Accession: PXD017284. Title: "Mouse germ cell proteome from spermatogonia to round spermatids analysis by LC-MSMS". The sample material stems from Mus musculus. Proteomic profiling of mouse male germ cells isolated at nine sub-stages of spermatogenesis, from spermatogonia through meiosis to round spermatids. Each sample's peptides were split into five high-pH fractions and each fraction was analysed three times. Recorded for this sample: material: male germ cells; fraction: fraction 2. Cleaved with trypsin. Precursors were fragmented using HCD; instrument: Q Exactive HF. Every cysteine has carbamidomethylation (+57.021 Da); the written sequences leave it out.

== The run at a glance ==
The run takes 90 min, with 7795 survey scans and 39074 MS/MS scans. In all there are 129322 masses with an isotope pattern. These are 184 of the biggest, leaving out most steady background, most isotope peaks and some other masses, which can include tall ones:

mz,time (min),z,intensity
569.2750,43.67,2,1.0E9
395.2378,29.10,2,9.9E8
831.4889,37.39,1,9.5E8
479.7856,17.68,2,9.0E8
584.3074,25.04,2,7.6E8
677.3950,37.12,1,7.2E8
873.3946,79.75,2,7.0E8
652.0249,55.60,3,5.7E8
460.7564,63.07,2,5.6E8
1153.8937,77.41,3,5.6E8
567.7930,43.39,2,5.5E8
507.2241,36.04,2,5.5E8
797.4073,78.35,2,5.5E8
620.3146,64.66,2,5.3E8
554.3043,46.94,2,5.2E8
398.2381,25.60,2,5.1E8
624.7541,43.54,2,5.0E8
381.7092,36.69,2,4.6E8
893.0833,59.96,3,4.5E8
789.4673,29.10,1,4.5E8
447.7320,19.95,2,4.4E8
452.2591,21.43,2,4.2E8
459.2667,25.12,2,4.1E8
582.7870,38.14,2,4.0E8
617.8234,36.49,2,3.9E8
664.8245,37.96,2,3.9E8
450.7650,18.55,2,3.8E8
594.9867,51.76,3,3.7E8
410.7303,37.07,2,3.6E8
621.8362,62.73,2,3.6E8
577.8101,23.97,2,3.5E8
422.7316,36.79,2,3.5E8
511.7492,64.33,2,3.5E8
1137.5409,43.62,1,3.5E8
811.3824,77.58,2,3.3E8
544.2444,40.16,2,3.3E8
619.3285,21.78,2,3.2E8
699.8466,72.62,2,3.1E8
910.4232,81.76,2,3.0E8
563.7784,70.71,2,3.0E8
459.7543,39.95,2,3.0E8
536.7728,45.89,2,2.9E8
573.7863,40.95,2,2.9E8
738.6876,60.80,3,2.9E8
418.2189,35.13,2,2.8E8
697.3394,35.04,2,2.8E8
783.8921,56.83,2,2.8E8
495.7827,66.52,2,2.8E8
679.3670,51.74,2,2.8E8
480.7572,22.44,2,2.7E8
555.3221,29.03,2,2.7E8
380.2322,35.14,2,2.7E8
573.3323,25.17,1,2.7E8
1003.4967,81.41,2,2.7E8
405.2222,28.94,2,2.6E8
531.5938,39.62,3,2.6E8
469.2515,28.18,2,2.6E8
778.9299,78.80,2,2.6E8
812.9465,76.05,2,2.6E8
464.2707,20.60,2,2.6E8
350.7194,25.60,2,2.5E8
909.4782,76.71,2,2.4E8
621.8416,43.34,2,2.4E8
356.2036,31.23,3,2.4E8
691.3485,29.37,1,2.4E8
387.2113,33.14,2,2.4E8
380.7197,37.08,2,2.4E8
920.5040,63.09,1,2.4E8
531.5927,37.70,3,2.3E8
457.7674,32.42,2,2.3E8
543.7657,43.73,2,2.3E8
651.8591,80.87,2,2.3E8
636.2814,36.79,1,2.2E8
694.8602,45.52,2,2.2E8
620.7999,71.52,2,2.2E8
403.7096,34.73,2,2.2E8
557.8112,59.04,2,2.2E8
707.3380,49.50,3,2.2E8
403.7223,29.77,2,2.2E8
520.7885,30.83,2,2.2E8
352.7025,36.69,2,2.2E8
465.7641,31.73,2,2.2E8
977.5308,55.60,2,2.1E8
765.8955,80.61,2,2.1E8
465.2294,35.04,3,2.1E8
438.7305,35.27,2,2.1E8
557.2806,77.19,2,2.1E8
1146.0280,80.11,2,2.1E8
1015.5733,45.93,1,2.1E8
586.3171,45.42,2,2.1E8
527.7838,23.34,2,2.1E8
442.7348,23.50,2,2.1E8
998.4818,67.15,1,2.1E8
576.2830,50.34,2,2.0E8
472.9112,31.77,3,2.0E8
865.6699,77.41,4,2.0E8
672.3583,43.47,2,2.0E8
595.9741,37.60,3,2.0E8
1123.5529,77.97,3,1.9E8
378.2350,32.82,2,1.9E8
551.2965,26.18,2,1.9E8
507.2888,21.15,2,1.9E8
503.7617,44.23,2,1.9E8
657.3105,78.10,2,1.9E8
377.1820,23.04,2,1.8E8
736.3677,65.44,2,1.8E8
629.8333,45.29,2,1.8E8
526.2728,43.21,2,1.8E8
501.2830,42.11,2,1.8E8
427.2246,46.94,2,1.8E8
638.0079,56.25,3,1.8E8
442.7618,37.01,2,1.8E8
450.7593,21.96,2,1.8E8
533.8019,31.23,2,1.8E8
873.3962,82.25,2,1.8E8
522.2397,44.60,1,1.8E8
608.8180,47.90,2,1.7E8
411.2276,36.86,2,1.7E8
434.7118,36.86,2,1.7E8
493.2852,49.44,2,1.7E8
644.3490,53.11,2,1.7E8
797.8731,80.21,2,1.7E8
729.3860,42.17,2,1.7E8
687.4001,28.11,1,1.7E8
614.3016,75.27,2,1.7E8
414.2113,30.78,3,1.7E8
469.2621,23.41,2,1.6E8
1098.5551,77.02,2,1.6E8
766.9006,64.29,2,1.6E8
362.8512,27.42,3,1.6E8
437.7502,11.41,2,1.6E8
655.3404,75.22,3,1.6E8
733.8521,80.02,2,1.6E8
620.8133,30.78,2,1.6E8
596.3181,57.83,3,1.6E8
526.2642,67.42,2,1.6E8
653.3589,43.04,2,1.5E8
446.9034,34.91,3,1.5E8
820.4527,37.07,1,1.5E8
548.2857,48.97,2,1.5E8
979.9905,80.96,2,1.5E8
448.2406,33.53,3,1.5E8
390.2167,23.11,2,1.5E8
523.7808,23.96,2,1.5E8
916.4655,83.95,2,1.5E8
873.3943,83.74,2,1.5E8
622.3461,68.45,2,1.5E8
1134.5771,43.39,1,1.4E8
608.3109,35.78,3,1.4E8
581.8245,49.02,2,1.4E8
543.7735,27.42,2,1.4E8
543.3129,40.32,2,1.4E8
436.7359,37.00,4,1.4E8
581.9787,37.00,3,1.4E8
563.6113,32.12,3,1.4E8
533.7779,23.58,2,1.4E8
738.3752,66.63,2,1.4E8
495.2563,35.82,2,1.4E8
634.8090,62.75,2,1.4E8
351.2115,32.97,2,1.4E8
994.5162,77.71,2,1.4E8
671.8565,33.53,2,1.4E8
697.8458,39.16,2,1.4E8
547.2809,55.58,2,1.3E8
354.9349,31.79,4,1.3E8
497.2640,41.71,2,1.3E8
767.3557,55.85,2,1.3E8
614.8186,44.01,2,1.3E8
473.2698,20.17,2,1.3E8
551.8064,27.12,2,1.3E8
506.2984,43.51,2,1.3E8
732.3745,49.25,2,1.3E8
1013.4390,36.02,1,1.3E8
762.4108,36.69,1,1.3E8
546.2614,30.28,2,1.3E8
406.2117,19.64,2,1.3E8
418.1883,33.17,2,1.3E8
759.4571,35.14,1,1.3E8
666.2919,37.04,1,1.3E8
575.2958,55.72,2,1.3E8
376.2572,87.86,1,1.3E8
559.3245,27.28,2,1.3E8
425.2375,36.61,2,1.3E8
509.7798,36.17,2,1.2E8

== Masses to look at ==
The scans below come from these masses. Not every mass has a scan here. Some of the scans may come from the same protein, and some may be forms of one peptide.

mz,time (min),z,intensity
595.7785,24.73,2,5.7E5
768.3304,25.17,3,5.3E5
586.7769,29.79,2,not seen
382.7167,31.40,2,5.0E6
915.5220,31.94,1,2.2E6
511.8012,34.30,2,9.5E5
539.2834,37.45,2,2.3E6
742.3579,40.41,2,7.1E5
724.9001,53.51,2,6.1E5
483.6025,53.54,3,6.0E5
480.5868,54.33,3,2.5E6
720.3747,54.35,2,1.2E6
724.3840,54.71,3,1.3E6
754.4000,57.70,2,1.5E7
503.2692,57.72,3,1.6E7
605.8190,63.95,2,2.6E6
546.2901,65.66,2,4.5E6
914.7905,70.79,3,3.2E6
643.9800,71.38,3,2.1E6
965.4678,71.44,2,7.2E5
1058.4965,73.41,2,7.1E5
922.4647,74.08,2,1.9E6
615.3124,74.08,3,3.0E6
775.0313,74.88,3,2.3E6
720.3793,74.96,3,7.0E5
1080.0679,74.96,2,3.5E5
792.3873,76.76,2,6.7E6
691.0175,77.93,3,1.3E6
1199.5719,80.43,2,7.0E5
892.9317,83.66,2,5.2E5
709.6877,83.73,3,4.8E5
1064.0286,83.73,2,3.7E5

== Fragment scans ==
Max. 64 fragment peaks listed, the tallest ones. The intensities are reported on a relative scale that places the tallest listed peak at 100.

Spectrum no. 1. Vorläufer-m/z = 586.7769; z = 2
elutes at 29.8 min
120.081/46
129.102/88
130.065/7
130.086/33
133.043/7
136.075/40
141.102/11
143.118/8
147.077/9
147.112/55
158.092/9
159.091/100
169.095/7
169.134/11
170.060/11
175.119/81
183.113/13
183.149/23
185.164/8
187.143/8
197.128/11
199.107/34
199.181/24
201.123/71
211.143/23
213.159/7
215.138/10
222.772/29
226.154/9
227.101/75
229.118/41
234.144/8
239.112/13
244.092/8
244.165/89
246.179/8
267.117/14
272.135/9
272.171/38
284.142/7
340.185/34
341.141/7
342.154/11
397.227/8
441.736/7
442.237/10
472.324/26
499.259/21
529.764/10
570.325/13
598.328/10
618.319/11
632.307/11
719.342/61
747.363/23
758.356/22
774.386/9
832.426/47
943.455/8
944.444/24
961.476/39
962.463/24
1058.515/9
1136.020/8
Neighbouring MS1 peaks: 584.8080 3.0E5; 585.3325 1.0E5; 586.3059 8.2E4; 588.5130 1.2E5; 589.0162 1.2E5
Likeliest peptide: EVWCVGTHGK
How sure: secure, 99%
Peak assignments: y1-H2O 129.10, y1-NH3 130.09, immonium C(cam) 133.04, y1 147.11, immonium W 159.09, a2 201.12, b2 229.12, y4 442.24, y5 499.26, y6 598.33, y7 758.36, y8 944.44

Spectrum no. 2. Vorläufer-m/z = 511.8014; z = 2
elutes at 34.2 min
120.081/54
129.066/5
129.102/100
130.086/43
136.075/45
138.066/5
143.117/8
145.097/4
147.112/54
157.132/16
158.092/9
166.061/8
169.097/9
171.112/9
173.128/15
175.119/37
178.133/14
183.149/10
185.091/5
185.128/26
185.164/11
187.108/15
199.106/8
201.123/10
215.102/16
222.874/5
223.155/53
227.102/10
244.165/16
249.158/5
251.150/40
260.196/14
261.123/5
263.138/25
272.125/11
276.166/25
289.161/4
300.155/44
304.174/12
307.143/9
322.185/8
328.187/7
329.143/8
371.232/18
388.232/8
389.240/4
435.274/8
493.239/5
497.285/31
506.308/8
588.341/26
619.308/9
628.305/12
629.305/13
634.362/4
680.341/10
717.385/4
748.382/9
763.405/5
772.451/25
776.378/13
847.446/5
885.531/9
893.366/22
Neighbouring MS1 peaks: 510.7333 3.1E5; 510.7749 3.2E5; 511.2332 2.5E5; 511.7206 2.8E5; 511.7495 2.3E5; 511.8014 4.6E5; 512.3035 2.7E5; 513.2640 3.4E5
Likeliest peptide: HLAIAQELK
How sure: secure, 99%
Peak assignments: y1-H2O 129.10, y1-NH3 130.09, y1 147.11, a2 223.16, b2 251.15, y2 260.20, b3-H2O 304.17, b3 322.19, int AQE 329.14, y3-H2O 371.23, y3 389.24, b4 435.27, b5 506.31, y5 588.34, b6 634.36, b7 763.41, y7 772.45, y8 885.53

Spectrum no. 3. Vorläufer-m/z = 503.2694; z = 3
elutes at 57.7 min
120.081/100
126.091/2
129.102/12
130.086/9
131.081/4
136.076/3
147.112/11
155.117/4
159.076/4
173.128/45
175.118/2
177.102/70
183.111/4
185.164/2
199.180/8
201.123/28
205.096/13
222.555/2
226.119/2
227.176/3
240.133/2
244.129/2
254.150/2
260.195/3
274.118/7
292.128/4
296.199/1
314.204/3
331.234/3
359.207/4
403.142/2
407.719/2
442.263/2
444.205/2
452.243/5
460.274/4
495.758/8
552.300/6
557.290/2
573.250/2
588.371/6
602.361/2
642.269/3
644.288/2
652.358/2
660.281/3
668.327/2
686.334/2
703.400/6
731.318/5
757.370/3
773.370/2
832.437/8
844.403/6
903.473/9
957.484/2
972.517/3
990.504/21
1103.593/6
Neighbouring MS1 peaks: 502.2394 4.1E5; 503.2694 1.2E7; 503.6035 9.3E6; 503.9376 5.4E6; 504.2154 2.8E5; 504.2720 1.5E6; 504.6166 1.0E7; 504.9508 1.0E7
Likeliest peptide: GFSLLSAEDKEALK
How sure: secure, 99%
Peak assignments: immonium F 120.08, y1-H2O 129.10, y1-NH3 130.09, int SA-CO 131.08, y1 147.11, int SA 159.08, int SL-CO 173.13, a2 177.10, int SL-H2O 183.11, int LL-CO 199.18, int SL 201.12, b2 205.10, int LL 227.18, int DK 244.13, y2 260.20, b3-H2O 274.12, b3 292.13, y3-NH3 314.20, y3 331.23, int SAED 403.14, y7-H2O 2+ 407.72, y4-H2O 442.26, int AEDK 444.21, y8 2+ 452.24, y4 460.27, y9 2+ 495.76, y10 2+ 552.30, y5 588.37, y12 2+ 652.36, y6 703.40, y7 832.44, y8 903.47, y9 990.50, y10 1103.59

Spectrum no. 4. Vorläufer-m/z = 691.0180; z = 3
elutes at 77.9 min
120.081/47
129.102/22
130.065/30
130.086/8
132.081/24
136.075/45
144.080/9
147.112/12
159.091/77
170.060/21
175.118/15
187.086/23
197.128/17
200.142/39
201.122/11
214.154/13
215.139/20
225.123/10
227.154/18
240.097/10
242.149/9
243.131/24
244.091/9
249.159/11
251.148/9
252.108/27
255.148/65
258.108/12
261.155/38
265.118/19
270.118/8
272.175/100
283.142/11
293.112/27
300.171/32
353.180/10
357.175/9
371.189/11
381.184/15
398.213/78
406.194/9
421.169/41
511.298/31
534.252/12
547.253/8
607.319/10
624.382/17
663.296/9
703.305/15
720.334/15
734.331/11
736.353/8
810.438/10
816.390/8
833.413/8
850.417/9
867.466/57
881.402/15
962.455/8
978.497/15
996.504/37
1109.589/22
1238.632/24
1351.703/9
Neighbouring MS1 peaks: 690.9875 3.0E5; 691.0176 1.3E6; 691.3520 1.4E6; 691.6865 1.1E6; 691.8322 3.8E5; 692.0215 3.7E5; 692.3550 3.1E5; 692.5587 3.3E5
Likeliest peptide: WLYEQIEIEGGEIIHNK
How sure: secure, 99%
Peak assignments: y1-H2O 129.10, y1-NH3 130.09, immonium Y 136.08, y1 147.11, immonium W 159.09, int QI-CO 214.15, int IE-CO 215.14, int IE-H2O 225.12, int EQ-H2O 240.10, int QI 242.15, int IE 243.13, int EGG 244.09, int IH 251.15, int HN 252.11, int EQ 258.11, y2 261.16, int YE-CO 265.12, a2 272.18, int YE 293.11, b2 300.17, int EQI-H2O 353.18, int IEGG 357.18, int EQI 371.19, y3-NH3 381.18, y3 398.21, int LYE 406.19, int YEQ 421.17, y4 511.30, int LYEQ 534.25, y5 624.38, b5-NH3 703.31, b5 720.33, y7 810.44, b6-NH3 816.39, b6 833.41, y8 867.47, b7 962.46, y9-H2O 978.50, y9 996.50, y10 1109.59, y11 1238.63, y12 1351.70

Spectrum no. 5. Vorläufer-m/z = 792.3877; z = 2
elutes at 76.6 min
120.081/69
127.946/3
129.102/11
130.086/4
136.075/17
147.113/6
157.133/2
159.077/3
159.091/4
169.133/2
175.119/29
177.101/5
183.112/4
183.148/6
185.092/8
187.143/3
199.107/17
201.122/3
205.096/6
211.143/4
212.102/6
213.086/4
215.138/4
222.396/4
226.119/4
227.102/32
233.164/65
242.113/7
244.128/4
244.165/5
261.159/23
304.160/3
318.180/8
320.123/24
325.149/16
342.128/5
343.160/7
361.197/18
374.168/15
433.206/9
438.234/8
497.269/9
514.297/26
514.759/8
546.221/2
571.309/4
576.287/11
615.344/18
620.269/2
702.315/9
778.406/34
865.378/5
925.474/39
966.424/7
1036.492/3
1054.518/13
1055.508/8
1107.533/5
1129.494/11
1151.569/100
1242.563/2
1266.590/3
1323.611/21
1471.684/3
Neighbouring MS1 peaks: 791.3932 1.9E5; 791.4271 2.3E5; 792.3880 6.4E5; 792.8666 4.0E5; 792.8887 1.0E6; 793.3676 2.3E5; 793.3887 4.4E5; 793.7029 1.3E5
Likeliest peptide: IFGDPEFYTPLER
How sure: secure, 99%
Peak assignments: immonium F 120.08, immonium Y 136.08, y1 175.12, int FG-CO 177.10, int PL-CO 183.15, int DP-CO 185.09, int TP 199.11, int FG 205.10, int PL 211.14, int DP 213.09, int PE 227.10, a2 233.16, b2 261.16, y2 304.16, b3 318.18, int FGD 320.12, int DPE 342.13, int PEF 374.17, b4 433.21, y4-NH3 497.27, y4 514.30, y9 2+ 576.29, y5 615.34, y6 778.41, y7 925.47, y8 1054.52, y9 1151.57, y10 1266.59, y11 1323.61

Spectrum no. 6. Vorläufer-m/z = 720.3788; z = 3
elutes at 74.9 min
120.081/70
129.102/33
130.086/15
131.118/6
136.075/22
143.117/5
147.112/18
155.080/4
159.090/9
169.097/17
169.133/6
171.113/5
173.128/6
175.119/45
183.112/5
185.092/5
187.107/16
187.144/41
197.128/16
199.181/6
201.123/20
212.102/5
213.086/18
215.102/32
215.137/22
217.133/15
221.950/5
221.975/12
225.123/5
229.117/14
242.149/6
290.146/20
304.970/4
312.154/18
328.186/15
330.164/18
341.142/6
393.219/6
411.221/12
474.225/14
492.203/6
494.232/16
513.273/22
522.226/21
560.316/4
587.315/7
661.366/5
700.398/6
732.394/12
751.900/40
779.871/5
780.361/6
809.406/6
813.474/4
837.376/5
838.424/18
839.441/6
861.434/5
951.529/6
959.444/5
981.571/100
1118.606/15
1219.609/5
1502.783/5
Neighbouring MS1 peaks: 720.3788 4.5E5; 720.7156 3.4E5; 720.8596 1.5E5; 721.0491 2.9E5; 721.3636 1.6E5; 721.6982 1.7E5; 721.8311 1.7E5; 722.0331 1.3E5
Likeliest peptide: VDLTLDPDTAHPALLLSPDR
How sure: secure, 99%
Peak assignments: y1 175.12, a2 187.11, b2 215.10, y2 290.15, int DLT-H2O 312.15, b3 328.19, int DLT 330.16, b4-H2O 411.22, y4 474.23, int PDTAH 522.23, y5 587.32, y6 700.40, y14 2+ 751.90, y15 2+ 809.41, y7 813.47, y9 981.57, y14 1502.78

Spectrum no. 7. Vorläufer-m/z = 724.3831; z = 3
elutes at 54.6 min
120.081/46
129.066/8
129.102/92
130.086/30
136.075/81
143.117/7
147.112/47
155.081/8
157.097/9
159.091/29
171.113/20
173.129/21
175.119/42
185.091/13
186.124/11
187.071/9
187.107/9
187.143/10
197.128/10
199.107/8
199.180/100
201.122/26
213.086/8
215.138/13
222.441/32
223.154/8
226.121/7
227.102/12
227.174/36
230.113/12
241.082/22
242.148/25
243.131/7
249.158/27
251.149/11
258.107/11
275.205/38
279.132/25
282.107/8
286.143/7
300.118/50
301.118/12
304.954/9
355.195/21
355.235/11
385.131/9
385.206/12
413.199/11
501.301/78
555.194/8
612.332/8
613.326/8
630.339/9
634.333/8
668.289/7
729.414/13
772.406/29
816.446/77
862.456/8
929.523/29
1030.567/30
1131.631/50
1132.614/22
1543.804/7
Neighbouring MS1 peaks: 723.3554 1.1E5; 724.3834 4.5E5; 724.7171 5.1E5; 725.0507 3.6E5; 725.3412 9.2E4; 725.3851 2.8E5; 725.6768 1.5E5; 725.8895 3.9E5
Likeliest peptide: LLQEGSPSDITTLSVEPEKK
How sure: secure, 99%
Peak assignments: y1-H2O 129.10, y1-NH3 130.09, y1 147.11, int SP-CO 157.10, int LS-CO 173.13, int SP 185.09, int EG 187.07, int SV 187.11, int IT-CO 187.14, int IT-H2O 197.13, int EP-CO 199.11, a2 199.18, int LS 201.12, int IT 215.14, int EP 227.10, b2 227.17, int QE-CO 230.11, y4-H2O 2+ 242.15, y4 2+ 251.15, int QE 258.11, y2 275.21, int PSD-H2O 282.11, int PSD 300.12, int PEK 355.20, b3 355.24, int PSDI 413.20, y4 501.30, y5-H2O 612.33, y5-NH3 613.33, y5 630.34, y6 729.41, y14 2+ 772.41, y7 816.45, y8 929.52, y9 1030.57, y10 1131.63, y14 1543.80

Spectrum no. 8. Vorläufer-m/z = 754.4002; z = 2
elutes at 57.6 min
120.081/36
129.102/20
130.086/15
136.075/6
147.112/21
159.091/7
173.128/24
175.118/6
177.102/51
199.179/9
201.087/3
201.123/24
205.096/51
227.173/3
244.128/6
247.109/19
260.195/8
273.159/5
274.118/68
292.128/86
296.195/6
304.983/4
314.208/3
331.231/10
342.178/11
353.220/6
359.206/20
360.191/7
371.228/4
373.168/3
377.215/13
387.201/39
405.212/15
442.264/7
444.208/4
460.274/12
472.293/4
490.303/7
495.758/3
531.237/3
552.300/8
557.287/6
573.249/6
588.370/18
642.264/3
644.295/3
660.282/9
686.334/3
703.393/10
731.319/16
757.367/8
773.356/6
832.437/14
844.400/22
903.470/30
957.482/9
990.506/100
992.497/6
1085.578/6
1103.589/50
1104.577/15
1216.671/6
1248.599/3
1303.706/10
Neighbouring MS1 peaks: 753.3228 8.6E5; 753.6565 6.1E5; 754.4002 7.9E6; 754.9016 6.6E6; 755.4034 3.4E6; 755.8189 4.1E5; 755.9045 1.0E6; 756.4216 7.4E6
The same neutral mass as scan 3, at another charge and at about the same time. Shared peaks include that scan's y5, y6, y7, y8, y9, y9 2+, y10 and y10 2+.
Likeliest peptide: GFSLLSAEDKEALK
How sure: secure, 99%
Peak assignments: immonium F 120.08, y1-H2O 129.10, y1-NH3 130.09, y1 147.11, int SL-CO 173.13, a2 177.10, int LL-CO 199.18, int AE 201.09, int SL 201.12, b2 205.10, int LL 227.17, int DK 244.13, y2 260.20, b3-H2O 274.12, b3 292.13, y3-NH3 314.21, y3 331.23, int EDK 373.17, a4 377.22, b4-H2O 387.20, b4 405.21, y4-H2O 442.26, int AEDK 444.21, y4 460.27, y9 2+ 495.76, y10 2+ 552.30, y5 588.37, y6 703.39, y7 832.44, y8 903.47, y9 990.51, y10-H2O 1085.58, y10 1103.59, y11 1216.67, b12 1248.60, y12 1303.71

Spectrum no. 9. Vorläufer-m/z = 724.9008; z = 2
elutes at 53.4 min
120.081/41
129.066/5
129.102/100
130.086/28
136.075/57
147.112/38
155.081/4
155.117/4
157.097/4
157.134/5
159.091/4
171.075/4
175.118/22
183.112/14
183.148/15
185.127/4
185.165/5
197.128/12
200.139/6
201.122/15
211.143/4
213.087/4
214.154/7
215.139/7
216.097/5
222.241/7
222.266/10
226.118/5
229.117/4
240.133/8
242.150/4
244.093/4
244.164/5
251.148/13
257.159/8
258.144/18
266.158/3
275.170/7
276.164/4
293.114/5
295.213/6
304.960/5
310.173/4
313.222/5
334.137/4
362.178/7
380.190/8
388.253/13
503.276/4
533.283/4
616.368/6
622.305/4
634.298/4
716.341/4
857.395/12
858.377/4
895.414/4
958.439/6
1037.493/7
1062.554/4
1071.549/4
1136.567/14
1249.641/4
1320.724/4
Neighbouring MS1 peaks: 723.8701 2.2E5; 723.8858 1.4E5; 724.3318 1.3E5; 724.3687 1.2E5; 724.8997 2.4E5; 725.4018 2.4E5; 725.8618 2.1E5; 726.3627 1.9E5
Likeliest peptide: KALVEYEIDLQK
How sure: secure, 99%
Peak assignments: y1-H2O 129.10, y1-NH3 130.09, immonium Y 136.08, y1 147.11, b2-NH3 183.11, b2 200.14, y2-H2O 257.16, y2-NH3 258.14, y2 275.17, b3-H2O 295.21, b3 313.22, y3 388.25, y4 503.28, y5 616.37, y9 1136.57, y11 1320.72

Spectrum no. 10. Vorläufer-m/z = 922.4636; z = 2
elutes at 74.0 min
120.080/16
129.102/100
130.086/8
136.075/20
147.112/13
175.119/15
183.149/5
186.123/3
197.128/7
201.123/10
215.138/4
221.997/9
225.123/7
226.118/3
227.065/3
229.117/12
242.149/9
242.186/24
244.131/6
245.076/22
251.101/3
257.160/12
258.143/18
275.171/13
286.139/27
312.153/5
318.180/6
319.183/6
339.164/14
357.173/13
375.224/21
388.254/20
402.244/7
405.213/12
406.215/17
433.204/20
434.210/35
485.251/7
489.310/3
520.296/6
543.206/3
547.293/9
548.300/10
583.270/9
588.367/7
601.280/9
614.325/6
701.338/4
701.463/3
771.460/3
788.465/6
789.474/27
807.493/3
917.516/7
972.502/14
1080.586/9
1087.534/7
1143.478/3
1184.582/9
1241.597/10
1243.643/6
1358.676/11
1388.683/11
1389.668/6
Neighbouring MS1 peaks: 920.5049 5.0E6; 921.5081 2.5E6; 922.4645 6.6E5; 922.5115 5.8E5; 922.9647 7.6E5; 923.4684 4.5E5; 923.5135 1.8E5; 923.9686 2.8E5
Likeliest peptide: EDIKDYYTDLSILQK
How sure: secure, 99%
Peak assignments: y1-H2O 129.10, y1-NH3 130.09, immonium Y 136.08, y1 147.11, b2-H2O 227.07, b2 245.08, y2-H2O 257.16, y2-NH3 258.14, y2 275.17, y3 388.25, int DYYT 543.21, b5-H2O 583.27, y5 588.37, b5 601.28, y8 917.52, y9 1080.59, b9 1143.48, y10 1243.64, y11 1358.68

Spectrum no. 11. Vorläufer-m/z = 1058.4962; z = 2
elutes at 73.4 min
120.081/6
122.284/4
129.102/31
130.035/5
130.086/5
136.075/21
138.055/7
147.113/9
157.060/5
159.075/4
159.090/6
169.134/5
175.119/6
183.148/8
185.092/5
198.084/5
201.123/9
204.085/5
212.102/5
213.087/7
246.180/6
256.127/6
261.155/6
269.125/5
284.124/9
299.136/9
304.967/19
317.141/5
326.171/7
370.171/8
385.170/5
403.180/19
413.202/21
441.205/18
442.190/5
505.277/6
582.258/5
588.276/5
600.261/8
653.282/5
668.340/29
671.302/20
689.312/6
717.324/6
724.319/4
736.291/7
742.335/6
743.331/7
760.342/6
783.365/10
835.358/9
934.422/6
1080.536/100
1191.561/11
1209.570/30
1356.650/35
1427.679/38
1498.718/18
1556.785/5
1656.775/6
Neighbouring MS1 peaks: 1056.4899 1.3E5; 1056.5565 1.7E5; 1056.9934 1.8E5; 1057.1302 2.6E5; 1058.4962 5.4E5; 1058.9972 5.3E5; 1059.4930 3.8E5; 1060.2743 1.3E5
Likeliest peptide: N[+0.9840]SVTGGTAAFEPSLDYCVVK
How sure: secure, 99%
Peak assignments: immonium F 120.08, y1-H2O 129.10, y1-NH3 130.09, immonium Y 136.08, y1 147.11, int TG 159.08, int PS 185.09, int VT 201.12, y2 246.18, b3-H2O 284.12, int TGGT 317.14, b4-H2O 385.17, b4 403.18, int PSLD 413.20, b5-H2O 442.19, y4 505.28, b7-H2O 600.26, y5 668.34, b8-H2O 671.30, b8 689.31, int PSLDYC 736.29, b9-H2O 742.34, b9 760.34, y6 783.37, y9 1080.54, y10-H2O 1191.56, y10 1209.57, y11 1356.65, y12 1427.68, y13 1498.72, y15 1656.78

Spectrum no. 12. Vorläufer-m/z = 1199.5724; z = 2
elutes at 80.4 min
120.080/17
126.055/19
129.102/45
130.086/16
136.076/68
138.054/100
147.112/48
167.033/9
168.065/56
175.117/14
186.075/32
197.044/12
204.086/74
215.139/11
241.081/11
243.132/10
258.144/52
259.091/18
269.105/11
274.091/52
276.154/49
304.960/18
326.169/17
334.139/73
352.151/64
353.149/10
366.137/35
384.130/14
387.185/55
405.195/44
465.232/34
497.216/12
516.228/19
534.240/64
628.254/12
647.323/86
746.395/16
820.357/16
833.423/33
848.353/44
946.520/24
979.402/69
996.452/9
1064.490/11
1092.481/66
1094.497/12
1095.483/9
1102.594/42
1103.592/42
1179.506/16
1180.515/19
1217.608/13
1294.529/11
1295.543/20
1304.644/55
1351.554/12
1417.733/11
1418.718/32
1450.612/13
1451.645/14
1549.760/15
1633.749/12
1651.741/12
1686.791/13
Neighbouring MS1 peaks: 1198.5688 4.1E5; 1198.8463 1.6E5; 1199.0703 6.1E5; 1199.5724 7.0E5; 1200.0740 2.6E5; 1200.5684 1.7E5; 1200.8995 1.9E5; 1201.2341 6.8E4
Likeliest peptide: TSYIMDHMISN[+0.9840]GVLSVIEEEK as its M+2 isotope
How sure: probable, 90%
Peak assignments: y1-H2O 129.10, y1-NH3 130.09, immonium Y 136.08, y1 147.11, int IE-CO 215.14, int EE-H2O 241.08, int IE 243.13, y2-H2O 258.14, int EE 259.09, int HM 269.11, y2 276.15, b3-H2O 334.14, b3 352.15, int MDH 384.13, y3-H2O 387.19, y3 405.20, b4 465.23, int IMDH 497.22, y4-H2O 516.23, y4 534.24, y5 647.32, y6 746.40, a7 820.36, y7 833.42, b7 848.35, y8 946.52, b8 979.40, b18 2+ 996.45, a9 1064.49, b9 1092.48, y10 1102.59, y10 isotope 1103.59, b10 1179.51, b10 isotope 1180.52, y11 1217.61, b11 1294.53, b11 isotope 1295.54, y12 1304.64, b12 1351.55, y13 1417.73, b13 1450.61, b15-NH3 1633.75

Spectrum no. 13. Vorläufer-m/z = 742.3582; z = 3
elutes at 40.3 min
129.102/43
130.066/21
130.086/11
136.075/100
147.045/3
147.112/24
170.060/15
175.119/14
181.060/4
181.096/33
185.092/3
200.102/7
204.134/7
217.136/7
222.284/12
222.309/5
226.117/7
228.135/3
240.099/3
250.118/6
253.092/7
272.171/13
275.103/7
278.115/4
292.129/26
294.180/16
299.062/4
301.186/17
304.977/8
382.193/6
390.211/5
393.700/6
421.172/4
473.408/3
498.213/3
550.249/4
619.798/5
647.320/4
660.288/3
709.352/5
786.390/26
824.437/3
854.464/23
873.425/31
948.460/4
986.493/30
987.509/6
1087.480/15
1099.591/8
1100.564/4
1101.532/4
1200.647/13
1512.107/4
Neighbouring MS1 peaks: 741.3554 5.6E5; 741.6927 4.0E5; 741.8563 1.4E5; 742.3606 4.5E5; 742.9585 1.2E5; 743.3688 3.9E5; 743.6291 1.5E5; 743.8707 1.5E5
Likeliest peptide: YQAQSSTEQTLLSPCEKPR as its M+2 isotope
How sure: probable, 85%
Could also be: none of these (outside chance, 15%)
Peak assignments: immonium Y 136.08, y1 175.12, int SP 185.09, int QA 200.10, y2 272.17, b2-NH3 275.10, b2 292.13, y6 2+ 393.70, y6 786.39, y7 873.43, y9 1099.59, y10 1200.65

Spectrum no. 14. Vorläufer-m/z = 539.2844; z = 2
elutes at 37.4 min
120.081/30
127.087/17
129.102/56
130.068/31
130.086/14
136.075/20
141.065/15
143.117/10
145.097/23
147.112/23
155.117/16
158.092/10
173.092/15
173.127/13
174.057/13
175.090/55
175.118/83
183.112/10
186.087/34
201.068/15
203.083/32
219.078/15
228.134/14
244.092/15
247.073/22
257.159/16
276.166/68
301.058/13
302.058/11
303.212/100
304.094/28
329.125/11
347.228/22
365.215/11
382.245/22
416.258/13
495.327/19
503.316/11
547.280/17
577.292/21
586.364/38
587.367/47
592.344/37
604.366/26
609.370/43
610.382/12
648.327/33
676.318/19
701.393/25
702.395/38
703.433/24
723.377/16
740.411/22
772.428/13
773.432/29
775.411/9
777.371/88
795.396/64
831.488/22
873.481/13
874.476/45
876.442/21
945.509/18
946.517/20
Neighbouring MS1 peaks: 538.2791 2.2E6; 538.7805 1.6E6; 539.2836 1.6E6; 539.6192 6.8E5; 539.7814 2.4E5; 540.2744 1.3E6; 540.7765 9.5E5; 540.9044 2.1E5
Likeliest peptide: MDGAVTGVSIK
How sure: probable, 90%
Peak assignments: y1-H2O 129.10, y1-NH3 130.09, y1 147.11, a2 219.08, b2 247.07, b3 304.09, y3 347.23, y5 503.32, y6 604.37, y7 703.43, y9 831.49, y10 946.52
Likely also present: GGAVFASVDTR, charge 2, m/z 540.28; its peaks: y1 175.12, b3 186.09, y2 276.17, y5 577.29, y6 648.33, y7 795.40

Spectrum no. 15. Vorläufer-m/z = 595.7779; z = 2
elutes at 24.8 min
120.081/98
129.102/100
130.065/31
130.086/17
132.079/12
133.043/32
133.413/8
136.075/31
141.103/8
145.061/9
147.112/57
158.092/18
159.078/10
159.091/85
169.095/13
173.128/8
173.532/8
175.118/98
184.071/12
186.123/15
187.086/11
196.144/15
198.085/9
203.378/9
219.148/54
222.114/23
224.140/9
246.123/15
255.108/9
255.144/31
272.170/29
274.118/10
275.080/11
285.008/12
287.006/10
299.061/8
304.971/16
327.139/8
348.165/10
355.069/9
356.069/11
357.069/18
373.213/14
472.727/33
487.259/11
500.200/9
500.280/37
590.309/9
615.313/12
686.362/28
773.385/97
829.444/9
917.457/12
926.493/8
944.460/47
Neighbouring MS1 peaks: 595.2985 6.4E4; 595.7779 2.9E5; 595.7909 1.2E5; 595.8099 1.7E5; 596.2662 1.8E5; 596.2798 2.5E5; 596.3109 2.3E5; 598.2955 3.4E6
Likeliest peptide: GSSWSAQNTPR
How sure: secure, 99%
Peak assignments: b2 145.06, y1-NH3 158.09, immonium W 159.09, y1 175.12, y2-NH3 255.14, y2 272.17, y3 373.21, y4 487.26, y5 615.31, y6 686.36, y7 773.39

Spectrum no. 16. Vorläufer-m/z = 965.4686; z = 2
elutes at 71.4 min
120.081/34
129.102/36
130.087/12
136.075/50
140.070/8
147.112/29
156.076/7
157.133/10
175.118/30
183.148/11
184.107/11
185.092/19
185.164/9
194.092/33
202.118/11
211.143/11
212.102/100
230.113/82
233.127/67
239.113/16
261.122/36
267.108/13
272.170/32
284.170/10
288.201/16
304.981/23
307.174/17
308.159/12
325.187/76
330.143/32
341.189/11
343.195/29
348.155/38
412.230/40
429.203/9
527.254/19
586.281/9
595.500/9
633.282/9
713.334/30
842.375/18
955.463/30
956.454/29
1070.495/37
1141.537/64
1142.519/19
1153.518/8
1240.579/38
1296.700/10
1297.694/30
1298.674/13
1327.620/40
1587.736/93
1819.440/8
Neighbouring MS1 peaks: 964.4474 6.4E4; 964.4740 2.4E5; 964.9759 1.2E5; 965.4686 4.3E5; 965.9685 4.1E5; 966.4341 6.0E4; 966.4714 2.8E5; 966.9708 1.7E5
Likeliest peptide: QTLPYSVADLEWDAGHK
How sure: secure, 99%
Peak assignments: y1-H2O 129.10, y1-NH3 130.09, immonium Y 136.08, y1 147.11, int LP-CO 183.15, a2 202.12, int LP 211.14, b2-H2O 212.10, b2 230.11, int PY-CO 233.13, int PY 261.12, y2 284.17, b3-H2O 325.19, int PYS-H2O 330.14, y3 341.19, b3 343.20, int PYS 348.16, y4 412.23, y5 527.25, b5-NH3 586.28, int PYSVAD 633.28, y6 713.33, y7 842.38, y8 955.46, precursor-H2O 2+ 956.45, y9 1070.50, y10 1141.54, y11 1240.58, y12 1327.62, y14 1587.74

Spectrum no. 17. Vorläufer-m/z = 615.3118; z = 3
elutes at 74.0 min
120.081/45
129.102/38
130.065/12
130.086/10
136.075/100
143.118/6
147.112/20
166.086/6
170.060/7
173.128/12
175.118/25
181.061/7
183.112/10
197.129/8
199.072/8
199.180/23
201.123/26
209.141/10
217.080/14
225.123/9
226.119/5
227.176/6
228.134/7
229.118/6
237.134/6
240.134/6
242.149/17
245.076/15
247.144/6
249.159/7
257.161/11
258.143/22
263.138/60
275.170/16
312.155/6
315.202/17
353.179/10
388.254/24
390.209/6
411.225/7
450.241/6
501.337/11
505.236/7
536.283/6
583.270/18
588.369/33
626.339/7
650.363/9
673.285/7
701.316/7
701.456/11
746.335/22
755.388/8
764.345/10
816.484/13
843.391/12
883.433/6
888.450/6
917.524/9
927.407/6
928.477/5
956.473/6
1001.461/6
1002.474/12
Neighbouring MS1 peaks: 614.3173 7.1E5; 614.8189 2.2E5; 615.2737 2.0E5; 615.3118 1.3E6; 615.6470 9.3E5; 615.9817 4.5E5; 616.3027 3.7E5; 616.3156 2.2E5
The same neutral mass as scan 10, in a different charge state and at about the same time. The peaks in common include scan 10's b2, y1, y2, y3, y5 and y8.
Likeliest peptide: EDIKDYYTDLSILQK
How sure: secure, 99%
Peak assignments: y1-H2O 129.10, y1-NH3 130.09, immonium Y 136.08, y1 147.11, a2 217.08, b2 245.08, y2-H2O 257.16, y2-NH3 258.14, y2 275.17, y3 388.25, y4 501.34, b5-H2O 583.27, y5 588.37, y6 701.46, b6-H2O 746.34, b6 764.35, y7 816.48, y8 917.52, b7 927.41

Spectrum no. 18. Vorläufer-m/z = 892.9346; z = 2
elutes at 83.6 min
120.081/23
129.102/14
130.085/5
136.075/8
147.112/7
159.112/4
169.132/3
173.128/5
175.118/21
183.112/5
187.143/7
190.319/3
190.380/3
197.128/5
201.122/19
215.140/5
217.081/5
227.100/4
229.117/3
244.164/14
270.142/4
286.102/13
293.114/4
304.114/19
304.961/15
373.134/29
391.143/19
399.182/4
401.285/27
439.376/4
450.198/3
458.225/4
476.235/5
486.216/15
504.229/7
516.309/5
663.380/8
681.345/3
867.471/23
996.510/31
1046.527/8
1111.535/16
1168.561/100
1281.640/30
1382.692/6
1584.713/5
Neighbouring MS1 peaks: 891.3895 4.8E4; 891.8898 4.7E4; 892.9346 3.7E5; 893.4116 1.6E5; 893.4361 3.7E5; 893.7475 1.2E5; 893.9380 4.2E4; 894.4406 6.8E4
Likeliest peptide: ISSDTIGDEGFFDLLR
How sure: secure, 99%
Peak assignments: immonium F 120.08, a2 173.13, y1 175.12, b2-H2O 183.11, int TI-CO 187.14, int TI-H2O 197.13, b2 201.12, int TI 215.14, int DT 217.08, int DL 229.12, b3-H2O 270.14, int SDT-H2O 286.10, int SDT 304.11, int SSDT 391.14, y3 401.29, a5 476.24, b5-H2O 486.22, b5 504.23, y4 516.31, y5 663.38, y7 867.47, y8 996.51, y9 1111.54, y10 1168.56, y11 1281.64, y12 1382.69

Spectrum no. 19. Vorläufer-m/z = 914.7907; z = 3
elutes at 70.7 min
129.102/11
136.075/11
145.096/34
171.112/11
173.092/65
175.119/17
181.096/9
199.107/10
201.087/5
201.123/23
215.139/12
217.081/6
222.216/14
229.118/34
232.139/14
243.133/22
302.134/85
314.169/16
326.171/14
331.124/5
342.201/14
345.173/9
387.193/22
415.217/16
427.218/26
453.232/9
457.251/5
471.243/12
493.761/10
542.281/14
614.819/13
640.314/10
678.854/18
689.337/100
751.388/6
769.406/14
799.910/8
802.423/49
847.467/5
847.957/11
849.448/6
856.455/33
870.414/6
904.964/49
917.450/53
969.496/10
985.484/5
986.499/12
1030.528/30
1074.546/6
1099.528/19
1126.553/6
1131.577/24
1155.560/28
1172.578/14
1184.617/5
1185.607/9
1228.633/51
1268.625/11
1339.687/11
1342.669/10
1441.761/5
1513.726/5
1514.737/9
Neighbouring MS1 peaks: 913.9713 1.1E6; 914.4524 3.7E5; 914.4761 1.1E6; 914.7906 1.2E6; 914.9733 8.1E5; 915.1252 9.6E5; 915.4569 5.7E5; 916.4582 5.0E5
Likeliest peptide: TAELPLDKESVSENPTLDLPCSIGR as its M+1 isotope
How sure: secure, 99%
Peak assignments: a2 145.10, int IG 171.11, b2 173.09, y1 175.12, int PT-H2O 181.10, int PT 199.11, int AE 201.09, int SI 201.12, int TL 215.14, int ES 217.08, int LD 229.12, y2 232.14, int EL 243.13, b3 302.13, int AEL 314.17, int PLD 326.17, int SEN 331.12, int LDL 342.20, y6 2+ 345.17, b4 415.22, int PTLD 427.22, y11 2+ 614.82, y6 689.34, y7 802.42, y8 917.45, y9 1030.53, y10 1131.58, b21 2+ 1155.56, y11 1228.63, y12 1342.67, b14 1513.73, b14 isotope 1514.74

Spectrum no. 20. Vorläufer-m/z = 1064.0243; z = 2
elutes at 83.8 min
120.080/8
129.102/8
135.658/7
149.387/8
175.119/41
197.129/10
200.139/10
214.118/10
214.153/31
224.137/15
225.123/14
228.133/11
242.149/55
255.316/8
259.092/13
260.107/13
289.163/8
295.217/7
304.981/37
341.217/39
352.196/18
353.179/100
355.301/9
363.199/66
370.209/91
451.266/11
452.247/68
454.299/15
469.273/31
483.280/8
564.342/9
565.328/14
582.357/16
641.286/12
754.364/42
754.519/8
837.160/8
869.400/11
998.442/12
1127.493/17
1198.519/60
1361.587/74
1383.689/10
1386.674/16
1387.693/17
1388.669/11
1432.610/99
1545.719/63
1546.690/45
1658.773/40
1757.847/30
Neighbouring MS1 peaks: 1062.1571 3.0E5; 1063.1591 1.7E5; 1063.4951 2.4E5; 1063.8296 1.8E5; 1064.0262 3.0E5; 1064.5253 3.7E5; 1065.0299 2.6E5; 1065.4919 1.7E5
Likeliest peptide: QLQVLLAYAEEDIYDTSR
How sure: secure, 99%
Peak assignments: y1 175.12, int QV-CO 200.14, a2 214.15, b2-H2O 224.14, b2-NH3 225.12, int QV 228.13, b2 242.15, int EE 259.09, int LQV 341.22, b3-H2O 352.20, b3-NH3 353.18, y3 363.20, b3 370.21, b4-H2O 451.27, b4-NH3 452.25, int LQVL 454.30, b4 469.27, b5-H2O 564.34, b5-NH3 565.33, b5 582.36, y5 641.29, y6 754.36, y7 869.40, y8 998.44, y9 1127.49, y10 1198.52, y11 1361.59, y12 1432.61, y13 1545.72, y14 1658.77, y15 1757.85

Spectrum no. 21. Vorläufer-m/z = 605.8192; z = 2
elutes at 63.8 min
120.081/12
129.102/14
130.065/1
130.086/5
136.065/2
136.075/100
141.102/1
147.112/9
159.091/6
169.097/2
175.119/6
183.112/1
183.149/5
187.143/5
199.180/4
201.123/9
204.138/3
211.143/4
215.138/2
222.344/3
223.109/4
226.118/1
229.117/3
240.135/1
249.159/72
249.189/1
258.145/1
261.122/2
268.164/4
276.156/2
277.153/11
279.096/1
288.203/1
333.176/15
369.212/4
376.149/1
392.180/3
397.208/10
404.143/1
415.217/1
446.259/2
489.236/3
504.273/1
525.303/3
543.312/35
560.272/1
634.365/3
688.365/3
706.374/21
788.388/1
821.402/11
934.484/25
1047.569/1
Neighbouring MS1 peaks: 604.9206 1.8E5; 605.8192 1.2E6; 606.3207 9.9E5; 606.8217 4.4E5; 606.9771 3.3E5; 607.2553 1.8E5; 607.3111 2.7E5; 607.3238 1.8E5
Likeliest peptide: YILDYPLGEK
How sure: secure, 99%
Peak assignments: y1-H2O 129.10, y1-NH3 130.09, immonium Y 136.08, y1 147.11, int PL-CO 183.15, int LD-CO 201.12, int PL 211.14, int LD 229.12, a2 249.16, y2-H2O 258.15, int YP 261.12, int PLG 268.16, y2 276.16, b2 277.15, int DY 279.10, y3 333.18, int DYP 376.15, int LDY 392.18, int PLGE 397.21, y4 446.26, int LDYP 489.24, y5-H2O 525.30, y5 543.31, y6-H2O 688.37, y6 706.37, y7 821.40, y8 934.48, y9 1047.57

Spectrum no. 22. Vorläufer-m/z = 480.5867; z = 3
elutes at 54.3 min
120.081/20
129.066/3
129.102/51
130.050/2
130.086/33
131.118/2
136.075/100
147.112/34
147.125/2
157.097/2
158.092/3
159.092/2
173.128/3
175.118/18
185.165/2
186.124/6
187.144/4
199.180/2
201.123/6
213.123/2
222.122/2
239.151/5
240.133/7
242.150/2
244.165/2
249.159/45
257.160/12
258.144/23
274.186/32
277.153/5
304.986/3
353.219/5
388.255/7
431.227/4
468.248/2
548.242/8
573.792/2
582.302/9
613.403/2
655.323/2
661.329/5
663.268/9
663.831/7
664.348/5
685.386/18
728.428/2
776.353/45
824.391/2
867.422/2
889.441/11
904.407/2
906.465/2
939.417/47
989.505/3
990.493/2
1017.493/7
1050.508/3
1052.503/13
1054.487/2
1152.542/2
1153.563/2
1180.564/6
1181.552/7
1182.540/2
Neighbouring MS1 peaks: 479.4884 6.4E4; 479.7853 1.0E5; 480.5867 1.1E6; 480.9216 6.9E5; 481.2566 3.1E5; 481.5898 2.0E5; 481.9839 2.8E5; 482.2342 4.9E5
Likeliest peptide: IYIDRFEDLQK
How sure: secure, 99%
Peak assignments: immonium F 120.08, y1-H2O 129.10, y1-NH3 130.09, immonium Y 136.08, y1 147.11, int LQ 242.15, a2 249.16, y2-H2O 257.16, y2-NH3 258.14, b2 277.15, y3 388.26, y7 2+ 468.25, int DRFE 548.24, y9-NH3 2+ 573.79, y9 2+ 582.30, y10-NH3 2+ 655.32, y10 2+ 663.83, y8 1050.51, b8 1052.50

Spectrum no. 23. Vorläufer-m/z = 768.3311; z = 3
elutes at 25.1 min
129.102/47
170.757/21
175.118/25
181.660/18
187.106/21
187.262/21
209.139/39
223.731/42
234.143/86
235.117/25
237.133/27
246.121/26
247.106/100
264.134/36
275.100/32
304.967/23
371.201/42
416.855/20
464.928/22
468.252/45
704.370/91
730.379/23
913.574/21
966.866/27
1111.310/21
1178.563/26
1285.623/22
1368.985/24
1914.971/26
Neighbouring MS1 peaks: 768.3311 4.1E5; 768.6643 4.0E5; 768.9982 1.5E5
Likeliest peptide: unidentified

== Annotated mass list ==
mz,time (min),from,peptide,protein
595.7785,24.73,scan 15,GSSWSAQNTPR,Virma
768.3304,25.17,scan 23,unlabelled,-
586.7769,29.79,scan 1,EVWCVGTHGK,Trim41
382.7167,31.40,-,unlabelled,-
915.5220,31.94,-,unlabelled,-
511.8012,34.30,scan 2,HLAIAQELK,Gpsm2
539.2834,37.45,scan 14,MDGAVTGVSIK,Ncoa1
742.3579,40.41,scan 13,YQAQSSTEQTLLSPCEKPR as its M+2 isotope,Trim41
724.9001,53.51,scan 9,KALVEYEIDLQK,Parp1
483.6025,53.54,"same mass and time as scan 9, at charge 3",KALVEYEIDLQK,Parp1
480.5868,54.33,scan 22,IYIDRFEDLQK,Arl14ep
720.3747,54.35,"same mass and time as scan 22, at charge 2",IYIDRFEDLQK,Arl14ep
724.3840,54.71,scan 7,LLQEGSPSDITTLSVEPEKK,Ncoa1
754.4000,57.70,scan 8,GFSLLSAEDKEALK,Parp1
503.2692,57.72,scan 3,GFSLLSAEDKEALK,Parp1
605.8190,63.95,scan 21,YILDYPLGEK,Utp20
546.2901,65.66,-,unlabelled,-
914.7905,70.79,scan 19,TAELPLDKESVSENPTLDLPCSIGR as its M+1 isotope,Mtf2
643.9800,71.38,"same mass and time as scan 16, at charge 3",QTLPYSVADLEWDAGHK,Mtf2
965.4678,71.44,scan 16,QTLPYSVADLEWDAGHK,Mtf2
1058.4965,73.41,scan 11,N[+0.9840]SVTGGTAAFEPSLDYCVVK,Cad
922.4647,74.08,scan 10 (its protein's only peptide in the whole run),EDIKDYYTDLSILQK,Apaf1 (rests on one peptide)
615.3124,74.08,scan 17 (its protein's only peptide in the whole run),EDIKDYYTDLSILQK,Apaf1 (rests on one peptide)
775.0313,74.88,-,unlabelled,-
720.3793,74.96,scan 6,VDLTLDPDTAHPALLLSPDR,Trim41
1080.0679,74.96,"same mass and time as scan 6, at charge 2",VDLTLDPDTAHPALLLSPDR,Trim41
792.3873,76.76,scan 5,IFGDPEFYTPLER,Terf1
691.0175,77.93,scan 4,WLYEQIEIEGGEIIHNK,Arl14ep
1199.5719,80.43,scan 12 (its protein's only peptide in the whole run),TSYIMDHMISN[+0.9840]GVLSVIEEEK as its M+2 isotope,Apaf1 (rests on one peptide)
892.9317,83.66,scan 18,ISSDTIGDEGFFDLLR,Gpsm2
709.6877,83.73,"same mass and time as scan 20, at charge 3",QLQVLLAYAEEDIYDTSR,Utp20
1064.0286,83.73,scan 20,QLQVLLAYAEEDIYDTSR,Utp20

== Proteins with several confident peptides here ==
- Scans 1, 6 and 13: 3 peptides of E3 ubiquitin-protein ligase TRIM41 (Trim41, Q5NCC3). These scans cover residues 431-450, 548-557 and 559-577 of its 630 residues.
- Scans 2 and 18: 2 peptides of G-protein-signaling modulator 2 (Gpsm2, Q8VDU0). These scans cover residues 308-316 and 483-498 of its 679 residues.
- Scans 3, 8 and 9: 2 peptides of Poly [ADP-ribose] polymerase (Parp1, Q921K2). These scans cover residues 183-196 and 684-695 of its 1014 residues.
- Scans 4 and 22: 2 peptides of ARL14 effector protein (Arl14ep, Q8BIX3). These scans cover residues 62-72 and 240-256 of its 276 residues.
- Scans 7 and 14: 2 peptides of Nuclear receptor coactivator 1 (Ncoa1, P70365). These scans cover residues 697-716 and 842-852 of its 1447 residues.
- Scans 10, 12 and 17: 2 peptides of Apoptotic protease-activating factor 1 (Apaf1, O88879). These scans cover residues 22-42 and 377-391 of its 1249 residues.
- Scans 16 and 19: 2 peptides of Metal-response element-binding transcription factor 2 (Mtf2, Q02395). These scans cover residues 180-196 and 417-441 of its 593 residues.
- Scans 20 and 21: 2 peptides of Small subunit processome component 20 homolog (Utp20, Q5XG71). These scans cover residues 2203-2220 and 2271-2280 of its 2788 residues.